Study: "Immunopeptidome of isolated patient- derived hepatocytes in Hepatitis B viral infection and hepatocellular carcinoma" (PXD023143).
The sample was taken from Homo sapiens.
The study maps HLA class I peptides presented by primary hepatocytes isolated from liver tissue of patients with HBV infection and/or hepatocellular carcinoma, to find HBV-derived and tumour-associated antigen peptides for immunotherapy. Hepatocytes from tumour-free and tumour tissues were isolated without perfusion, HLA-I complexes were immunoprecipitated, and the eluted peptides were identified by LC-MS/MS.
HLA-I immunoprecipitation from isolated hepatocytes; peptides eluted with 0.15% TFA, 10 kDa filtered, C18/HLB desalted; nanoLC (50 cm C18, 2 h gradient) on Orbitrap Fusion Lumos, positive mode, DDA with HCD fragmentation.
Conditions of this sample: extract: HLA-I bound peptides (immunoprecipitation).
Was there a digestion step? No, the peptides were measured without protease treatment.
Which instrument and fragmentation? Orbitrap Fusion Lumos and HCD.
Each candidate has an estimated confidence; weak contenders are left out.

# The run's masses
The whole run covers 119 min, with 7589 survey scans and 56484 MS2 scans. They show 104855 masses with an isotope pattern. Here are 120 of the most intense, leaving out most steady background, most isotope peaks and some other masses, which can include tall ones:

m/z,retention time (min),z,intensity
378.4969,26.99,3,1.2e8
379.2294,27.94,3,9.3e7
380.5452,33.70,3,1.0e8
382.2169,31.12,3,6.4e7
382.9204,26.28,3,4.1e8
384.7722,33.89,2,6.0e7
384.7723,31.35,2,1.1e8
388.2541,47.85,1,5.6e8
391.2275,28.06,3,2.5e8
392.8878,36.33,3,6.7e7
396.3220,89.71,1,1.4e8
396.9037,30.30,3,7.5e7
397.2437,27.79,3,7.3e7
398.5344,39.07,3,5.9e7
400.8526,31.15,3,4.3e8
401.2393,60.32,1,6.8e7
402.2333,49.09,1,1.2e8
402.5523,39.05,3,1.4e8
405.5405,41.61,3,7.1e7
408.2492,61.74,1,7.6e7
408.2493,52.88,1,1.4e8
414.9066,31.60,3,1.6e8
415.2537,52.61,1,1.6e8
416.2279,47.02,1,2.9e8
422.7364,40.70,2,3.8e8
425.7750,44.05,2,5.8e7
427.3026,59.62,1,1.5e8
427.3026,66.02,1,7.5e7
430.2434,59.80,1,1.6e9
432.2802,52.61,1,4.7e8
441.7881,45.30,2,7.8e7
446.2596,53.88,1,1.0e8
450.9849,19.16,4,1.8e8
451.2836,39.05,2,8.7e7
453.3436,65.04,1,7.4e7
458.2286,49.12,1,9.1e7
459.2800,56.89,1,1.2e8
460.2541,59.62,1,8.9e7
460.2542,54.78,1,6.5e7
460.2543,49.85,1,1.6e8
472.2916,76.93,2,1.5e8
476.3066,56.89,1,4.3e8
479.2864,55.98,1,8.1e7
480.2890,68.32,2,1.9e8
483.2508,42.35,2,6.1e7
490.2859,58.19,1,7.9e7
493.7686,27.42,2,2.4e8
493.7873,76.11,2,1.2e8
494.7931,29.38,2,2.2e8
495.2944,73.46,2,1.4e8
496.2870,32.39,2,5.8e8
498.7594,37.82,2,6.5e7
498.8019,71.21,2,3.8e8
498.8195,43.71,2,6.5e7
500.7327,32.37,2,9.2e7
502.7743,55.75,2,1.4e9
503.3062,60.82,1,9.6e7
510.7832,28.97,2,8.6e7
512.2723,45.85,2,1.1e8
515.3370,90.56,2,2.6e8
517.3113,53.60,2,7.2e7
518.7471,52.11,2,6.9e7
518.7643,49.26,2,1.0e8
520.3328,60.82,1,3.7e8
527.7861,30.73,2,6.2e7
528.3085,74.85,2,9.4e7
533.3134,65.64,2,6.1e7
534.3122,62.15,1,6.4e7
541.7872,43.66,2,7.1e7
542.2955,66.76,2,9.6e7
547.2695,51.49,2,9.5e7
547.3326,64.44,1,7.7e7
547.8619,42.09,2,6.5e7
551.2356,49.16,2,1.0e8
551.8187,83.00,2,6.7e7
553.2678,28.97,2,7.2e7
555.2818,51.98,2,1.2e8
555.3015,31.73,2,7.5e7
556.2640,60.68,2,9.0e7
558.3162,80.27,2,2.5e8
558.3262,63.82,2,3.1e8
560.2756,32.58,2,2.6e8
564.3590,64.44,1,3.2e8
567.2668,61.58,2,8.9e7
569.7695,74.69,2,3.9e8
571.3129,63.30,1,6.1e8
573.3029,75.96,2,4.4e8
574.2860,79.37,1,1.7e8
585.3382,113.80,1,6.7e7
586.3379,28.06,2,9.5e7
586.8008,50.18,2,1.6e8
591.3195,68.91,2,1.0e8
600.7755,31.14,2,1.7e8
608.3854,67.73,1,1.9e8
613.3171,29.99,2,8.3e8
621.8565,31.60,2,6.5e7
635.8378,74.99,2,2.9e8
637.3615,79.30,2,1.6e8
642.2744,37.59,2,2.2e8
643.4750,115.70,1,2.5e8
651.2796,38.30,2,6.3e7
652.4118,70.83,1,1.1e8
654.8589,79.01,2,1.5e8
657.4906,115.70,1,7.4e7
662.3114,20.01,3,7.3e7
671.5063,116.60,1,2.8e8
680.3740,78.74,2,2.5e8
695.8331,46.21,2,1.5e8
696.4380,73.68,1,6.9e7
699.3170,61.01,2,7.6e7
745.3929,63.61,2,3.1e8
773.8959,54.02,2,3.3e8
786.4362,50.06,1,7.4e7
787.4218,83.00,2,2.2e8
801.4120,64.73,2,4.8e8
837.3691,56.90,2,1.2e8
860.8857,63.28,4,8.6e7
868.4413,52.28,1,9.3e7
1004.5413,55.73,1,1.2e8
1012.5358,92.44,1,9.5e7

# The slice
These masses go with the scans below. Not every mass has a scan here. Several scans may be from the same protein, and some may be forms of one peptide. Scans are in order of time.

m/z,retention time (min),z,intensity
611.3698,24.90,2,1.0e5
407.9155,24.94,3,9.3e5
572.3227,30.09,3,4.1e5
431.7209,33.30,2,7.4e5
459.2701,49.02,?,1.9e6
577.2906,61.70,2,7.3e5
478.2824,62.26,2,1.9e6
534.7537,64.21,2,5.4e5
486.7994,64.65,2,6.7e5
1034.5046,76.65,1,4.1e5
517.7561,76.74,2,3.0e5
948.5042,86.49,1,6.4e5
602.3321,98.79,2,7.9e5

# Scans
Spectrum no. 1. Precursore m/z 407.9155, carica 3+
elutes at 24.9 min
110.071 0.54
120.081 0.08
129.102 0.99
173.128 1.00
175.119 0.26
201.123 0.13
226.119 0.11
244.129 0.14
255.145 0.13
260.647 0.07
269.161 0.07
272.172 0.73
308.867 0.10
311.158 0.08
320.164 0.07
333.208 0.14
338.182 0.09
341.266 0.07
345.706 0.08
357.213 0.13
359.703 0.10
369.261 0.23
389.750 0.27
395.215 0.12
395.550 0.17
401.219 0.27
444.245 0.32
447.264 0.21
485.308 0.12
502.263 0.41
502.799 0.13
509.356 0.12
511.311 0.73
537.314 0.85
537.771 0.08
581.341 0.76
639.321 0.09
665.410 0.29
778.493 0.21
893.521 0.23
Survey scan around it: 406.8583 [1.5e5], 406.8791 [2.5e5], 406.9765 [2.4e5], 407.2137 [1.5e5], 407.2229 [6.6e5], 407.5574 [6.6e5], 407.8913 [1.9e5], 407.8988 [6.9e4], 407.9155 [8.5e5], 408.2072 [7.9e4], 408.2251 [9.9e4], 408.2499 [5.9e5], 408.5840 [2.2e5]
Matched peaks:
y1 175.119
y2 338.182
y4 537.314
y4^2 269.161
y5 665.410
y5^2 333.208
y6 778.493
y6^2 389.750
y7 893.521
y7^2 447.264
y8^2 511.311
b2 201.123
b4 444.245
y4-17^2 260.647
y8-17^2 502.799
a2 173.128
internal KD 244.129
internal IKD 357.213
internal KDIK 485.308
Proposed sequence: SIKDIKKAYR
Confidence: confident, 99%
Source protein: DnaJ homolog subfamily B member 11 (DNAJB11, Q9UBS4)

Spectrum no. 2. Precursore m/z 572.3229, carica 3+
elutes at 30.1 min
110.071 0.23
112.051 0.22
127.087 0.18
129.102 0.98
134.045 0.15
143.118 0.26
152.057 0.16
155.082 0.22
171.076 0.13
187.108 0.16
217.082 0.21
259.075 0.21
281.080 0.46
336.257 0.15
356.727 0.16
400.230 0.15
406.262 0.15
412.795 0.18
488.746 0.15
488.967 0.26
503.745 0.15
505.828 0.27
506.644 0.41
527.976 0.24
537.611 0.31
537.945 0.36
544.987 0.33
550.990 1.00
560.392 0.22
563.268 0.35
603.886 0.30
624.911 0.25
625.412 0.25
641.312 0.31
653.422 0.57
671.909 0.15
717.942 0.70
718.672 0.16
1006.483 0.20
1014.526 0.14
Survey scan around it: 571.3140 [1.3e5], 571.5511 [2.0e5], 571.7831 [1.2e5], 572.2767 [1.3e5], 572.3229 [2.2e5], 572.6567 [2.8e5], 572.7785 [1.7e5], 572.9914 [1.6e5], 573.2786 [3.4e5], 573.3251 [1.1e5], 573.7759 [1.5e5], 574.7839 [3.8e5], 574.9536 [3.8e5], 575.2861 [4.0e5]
Matched peaks:
y1 134.045
y2 281.080
b6^2 356.727
b7^2 406.262
b9^2 505.828
b11^2 603.886
b12^2 653.422
b13^2 717.942
y2-64 217.082
y6-64 641.312
parent-64^3 550.990
internal DKR 400.230
Proposed sequence: ADKRIKVAKPVVEM[+15.9949]D
Confidence: confident, 99%
Source protein: Isocitrate dehydrogenase [NADP], mitochondrial (IDH2, P48735)

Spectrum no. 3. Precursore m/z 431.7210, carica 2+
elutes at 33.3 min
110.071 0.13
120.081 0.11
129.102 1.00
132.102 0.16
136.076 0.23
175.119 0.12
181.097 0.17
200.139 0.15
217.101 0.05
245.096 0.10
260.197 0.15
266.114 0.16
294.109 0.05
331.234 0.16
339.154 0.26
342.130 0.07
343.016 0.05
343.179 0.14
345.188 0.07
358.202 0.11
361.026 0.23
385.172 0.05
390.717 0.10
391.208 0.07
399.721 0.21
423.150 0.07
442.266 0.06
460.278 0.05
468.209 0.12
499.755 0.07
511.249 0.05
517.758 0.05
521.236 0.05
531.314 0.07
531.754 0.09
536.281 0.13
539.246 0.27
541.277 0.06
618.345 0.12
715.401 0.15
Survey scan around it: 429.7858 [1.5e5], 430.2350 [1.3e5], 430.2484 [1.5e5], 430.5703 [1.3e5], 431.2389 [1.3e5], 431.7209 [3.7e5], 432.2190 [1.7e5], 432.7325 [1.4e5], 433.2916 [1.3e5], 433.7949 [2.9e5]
Matched peaks:
y1 132.102
y2 260.197
y3 331.234
y4 460.278
y5 531.314
y6 618.345
y7 715.401
y7^2 358.202
b2 245.096
y4-18 442.266
b2-64 181.097
b5-64 468.209
b6-64 539.246
a2 217.101
parent-64^2 399.721
internal PSAE 385.172
Proposed sequence: M[+15.9949]PSAEAKL
Confidence: confident, 99%
Source protein: Dynactin subunit 4 (DCTN4, Q9UJW0)

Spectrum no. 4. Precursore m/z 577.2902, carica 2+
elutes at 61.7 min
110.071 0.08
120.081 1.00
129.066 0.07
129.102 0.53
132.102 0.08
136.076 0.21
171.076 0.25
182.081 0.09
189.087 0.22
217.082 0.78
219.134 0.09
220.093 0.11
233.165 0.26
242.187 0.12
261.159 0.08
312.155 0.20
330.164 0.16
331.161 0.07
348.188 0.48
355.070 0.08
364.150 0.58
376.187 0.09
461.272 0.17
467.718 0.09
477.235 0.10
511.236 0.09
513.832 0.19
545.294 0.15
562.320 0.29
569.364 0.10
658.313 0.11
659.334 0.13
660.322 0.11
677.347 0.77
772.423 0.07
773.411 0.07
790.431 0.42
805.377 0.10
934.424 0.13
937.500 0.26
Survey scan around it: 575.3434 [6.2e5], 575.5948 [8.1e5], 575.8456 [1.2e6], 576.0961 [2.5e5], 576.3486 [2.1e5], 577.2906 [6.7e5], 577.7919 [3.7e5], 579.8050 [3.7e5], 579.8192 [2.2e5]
Matched peaks:
y2 220.093
y3 348.188
y4 461.272
y5 562.320
y6 677.347
y7 790.431
y8 937.500
b2 217.082
b3 364.150
b4 477.235
y3-17 331.161
y5-17 545.294
y6-18 659.334
y6-17 660.322
y7-18 772.423
y7-17 773.411
a2 189.087
internal FL-28 233.165
internal IK 242.187
internal FL 261.159
internal LDT-18 312.155
internal LDT 330.164
internal DFL 376.187
imm. F 120.081
Proposed sequence: TDFLDTIKSN
Confidence: confident, 99%
Source protein: Isocitrate dehydrogenase [NADP], mitochondrial (IDH2, P48735)

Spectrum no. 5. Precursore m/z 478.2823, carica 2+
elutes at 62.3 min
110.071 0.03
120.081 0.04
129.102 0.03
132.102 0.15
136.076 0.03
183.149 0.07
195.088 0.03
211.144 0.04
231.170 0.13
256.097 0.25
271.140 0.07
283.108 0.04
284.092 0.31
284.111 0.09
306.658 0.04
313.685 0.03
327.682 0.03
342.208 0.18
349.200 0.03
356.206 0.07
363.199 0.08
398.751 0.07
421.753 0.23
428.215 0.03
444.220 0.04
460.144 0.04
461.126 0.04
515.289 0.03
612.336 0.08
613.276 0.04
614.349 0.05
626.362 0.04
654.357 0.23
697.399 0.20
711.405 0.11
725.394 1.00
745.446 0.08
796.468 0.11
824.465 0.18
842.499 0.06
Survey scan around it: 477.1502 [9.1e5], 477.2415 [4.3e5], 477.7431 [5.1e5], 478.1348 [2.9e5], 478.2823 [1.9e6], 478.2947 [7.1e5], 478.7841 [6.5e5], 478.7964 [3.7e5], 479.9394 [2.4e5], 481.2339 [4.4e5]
Matched peaks:
y1 132.102
y2 231.170
b4 444.220
b5^2 271.140
b6 654.357
b6^2 327.682
b7 725.394
b7^2 363.199
b8 824.465
a6 626.362
a7 697.399
a8 796.468
internal PL-28 183.149
internal PL 211.144
Proposed sequence: TRDAPLAVL
Confidence: fairly confident, 90%
Source protein: TELO2-interacting protein 1 homolog (TTI1, O43156)

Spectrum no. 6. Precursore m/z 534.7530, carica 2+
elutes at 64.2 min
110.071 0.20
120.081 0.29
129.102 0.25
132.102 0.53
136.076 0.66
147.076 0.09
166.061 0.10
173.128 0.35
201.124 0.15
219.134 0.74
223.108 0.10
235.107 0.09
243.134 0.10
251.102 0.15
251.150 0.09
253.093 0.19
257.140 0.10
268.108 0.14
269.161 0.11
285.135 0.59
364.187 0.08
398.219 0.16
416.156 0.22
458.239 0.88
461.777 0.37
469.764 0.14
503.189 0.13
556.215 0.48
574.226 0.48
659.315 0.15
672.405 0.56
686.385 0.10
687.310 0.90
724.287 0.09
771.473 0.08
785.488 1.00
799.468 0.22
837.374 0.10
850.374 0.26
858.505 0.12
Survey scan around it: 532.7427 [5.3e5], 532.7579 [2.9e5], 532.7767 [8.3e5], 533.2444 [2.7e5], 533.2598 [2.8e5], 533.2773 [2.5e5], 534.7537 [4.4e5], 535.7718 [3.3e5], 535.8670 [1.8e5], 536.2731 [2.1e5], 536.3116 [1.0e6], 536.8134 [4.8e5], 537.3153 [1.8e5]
Matched peaks:
y1 132.102
y2 219.134
b2 253.093
b3 416.156
b4 503.189
b5 574.226
b6 687.310
b7 850.374
y2-18 201.124
y3-18 364.187
b5-18 556.215
a6 659.315
internal YS-28 223.108
internal YS 251.102
imm. H 110.071
imm. Y 136.076
Proposed sequence: DHYSAIYSL
Confidence: confident, 99%
Source protein: Serine/threonine-protein kinase SIK3 (SIK3, Q9Y2K2)

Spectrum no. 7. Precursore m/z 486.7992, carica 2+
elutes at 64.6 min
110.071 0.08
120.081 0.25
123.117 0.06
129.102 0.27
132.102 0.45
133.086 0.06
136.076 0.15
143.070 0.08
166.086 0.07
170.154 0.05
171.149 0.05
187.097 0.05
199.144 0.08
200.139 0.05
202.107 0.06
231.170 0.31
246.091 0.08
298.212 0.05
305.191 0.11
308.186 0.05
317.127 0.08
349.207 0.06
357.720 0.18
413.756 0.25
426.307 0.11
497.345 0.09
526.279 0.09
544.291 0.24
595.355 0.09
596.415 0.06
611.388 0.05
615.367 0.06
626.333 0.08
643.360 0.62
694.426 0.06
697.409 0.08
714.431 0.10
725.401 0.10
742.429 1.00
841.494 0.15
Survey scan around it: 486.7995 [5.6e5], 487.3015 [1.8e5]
Matched peaks:
y1 132.102
y2 231.170
b2 246.091
b3 317.127
b5 544.291
b6 643.360
b7 742.429
b8 841.494
b5-18 526.279
b6-17 626.333
b7-17 725.401
a6 615.367
a7 714.431
internal VV-28 171.149
internal VV 199.144
internal AK 200.139
internal VVV 298.212
internal KVVV 426.307
Proposed sequence: MNAKVVVVL
Confidence: confident, 99%
Source protein: Stromal cell-derived factor 1 (CXCL12, P48061)

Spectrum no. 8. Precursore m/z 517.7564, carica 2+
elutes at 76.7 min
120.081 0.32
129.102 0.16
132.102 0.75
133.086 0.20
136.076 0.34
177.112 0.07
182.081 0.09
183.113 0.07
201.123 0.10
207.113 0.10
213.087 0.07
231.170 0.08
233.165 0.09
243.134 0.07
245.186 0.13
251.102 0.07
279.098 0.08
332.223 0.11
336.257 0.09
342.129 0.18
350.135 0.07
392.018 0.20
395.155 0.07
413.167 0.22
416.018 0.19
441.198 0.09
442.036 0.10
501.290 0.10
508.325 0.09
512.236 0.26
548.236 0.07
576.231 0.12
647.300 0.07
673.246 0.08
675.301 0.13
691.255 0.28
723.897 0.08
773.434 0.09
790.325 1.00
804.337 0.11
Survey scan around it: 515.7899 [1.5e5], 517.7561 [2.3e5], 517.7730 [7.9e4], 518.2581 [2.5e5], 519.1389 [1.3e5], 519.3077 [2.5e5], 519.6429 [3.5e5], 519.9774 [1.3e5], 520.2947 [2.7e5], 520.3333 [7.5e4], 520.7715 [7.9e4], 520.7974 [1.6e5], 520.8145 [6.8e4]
Matched peaks:
y1 132.102
y2 245.186
b4 441.198
b5 512.236
b6 675.301
b7 790.325
a6 647.300
internal PD 213.087
internal YD-28 251.102
internal YD 279.098
internal PDE 342.129
internal AYD 350.135
internal PDEA 413.167
internal PDEAY 576.231
internal PDEAYD 691.255
imm. Y 136.076
Proposed sequence: VPDEAYDLL
Confidence: fairly confident, 95%
Source protein: Cell division cycle 7-related protein kinase (CDC7, O00311)

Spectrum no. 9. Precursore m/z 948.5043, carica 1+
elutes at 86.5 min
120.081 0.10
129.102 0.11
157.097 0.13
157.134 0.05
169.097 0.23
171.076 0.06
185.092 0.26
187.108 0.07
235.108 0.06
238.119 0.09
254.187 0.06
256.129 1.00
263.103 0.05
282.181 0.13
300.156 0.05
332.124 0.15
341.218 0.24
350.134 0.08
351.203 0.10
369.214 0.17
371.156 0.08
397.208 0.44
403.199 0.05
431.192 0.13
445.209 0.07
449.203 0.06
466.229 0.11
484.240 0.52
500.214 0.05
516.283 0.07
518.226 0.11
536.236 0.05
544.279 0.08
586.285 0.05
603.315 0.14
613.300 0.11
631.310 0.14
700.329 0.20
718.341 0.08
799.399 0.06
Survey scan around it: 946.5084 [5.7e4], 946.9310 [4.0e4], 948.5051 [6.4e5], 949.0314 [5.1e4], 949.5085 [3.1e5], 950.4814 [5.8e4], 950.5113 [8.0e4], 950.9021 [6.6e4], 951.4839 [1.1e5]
Matched peaks:
b3 256.129
b4 371.156
b5 484.240
b6 631.310
b7 718.341
b5-18 466.229
b6-18 613.300
b7-18 700.329
b8-18 799.399
a6 603.315
internal SV-18 169.097
internal SV 187.108
internal FS 235.108
imm. F 120.081
Proposed sequence: PTGDLFSVL
Confidence: confident, 98%
Source protein: UDP-N-acetylglucosamine transporter TMEM241 (TMEM241, Q24JQ0)

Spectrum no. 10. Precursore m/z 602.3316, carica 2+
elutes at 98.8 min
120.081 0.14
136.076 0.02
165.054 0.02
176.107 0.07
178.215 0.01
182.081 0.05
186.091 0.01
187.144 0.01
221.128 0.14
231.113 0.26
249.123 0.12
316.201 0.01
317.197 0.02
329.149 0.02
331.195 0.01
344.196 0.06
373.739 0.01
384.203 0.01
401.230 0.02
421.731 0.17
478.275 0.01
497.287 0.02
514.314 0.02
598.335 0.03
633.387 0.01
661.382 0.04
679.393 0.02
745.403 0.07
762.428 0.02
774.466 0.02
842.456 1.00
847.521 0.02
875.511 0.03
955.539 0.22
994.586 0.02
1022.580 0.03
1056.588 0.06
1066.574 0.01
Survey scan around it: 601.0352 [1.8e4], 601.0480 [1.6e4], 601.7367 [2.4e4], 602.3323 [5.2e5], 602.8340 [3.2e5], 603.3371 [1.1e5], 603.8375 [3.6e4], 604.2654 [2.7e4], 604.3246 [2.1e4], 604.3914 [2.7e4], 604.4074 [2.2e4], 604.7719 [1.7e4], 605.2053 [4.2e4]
Matched peaks:
y1 182.081
y2 329.149
y4 598.335
y5 745.403
y6 842.456
y6^2 421.731
y7 955.539
y7^2 478.275
y8 1056.588
b2 249.123
b6 762.428
b7 875.511
b8 1022.580
b2-18 231.113
b3-18 344.196
a2 221.128
a7 847.521
a8 994.586
internal PFR 401.230
internal LPFR 514.314
internal PFRIF 661.382
imm. F 120.081
imm. Y 136.076
Proposed sequence: FTLPFRIFY
Confidence: confident, 99%
Source protein: Lysophosphatidic acid receptor 6 (LPAR6, P43657)

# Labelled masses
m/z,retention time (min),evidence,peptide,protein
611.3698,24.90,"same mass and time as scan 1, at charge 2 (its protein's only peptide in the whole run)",SIKDIKKAYR,DNAJB11 (rests on one peptide)
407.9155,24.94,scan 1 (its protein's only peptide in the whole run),SIKDIKKAYR,DNAJB11 (rests on one peptide)
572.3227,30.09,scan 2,ADKRIKVAKPVVEM[+15.9949]D,IDH2
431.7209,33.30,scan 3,M[+15.9949]PSAEAKL,DCTN4
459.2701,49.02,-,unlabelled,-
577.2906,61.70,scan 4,TDFLDTIKSN,IDH2
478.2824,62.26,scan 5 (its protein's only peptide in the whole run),TRDAPLAVL,TTI1 (rests on one peptide)
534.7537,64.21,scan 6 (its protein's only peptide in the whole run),DHYSAIYSL,SIK3 (rests on one peptide)
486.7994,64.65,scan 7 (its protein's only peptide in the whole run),MNAKVVVVL,CXCL12 (rests on one peptide)
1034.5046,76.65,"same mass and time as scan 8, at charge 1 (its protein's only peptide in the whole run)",VPDEAYDLL,CDC7 (rests on one peptide)
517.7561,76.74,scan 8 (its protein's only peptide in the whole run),VPDEAYDLL,CDC7 (rests on one peptide)
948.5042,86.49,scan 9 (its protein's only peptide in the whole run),PTGDLFSVL,TMEM241 (rests on one peptide)
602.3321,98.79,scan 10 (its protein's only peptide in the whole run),FTLPFRIFY,LPAR6 (rests on one peptide)

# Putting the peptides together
- Scans 2 and 4: 2 peptides of Isocitrate dehydrogenase [NADP], mitochondrial (IDH2, P48735). These scans cover residues 40-54 and 435-444 of its 452 residues.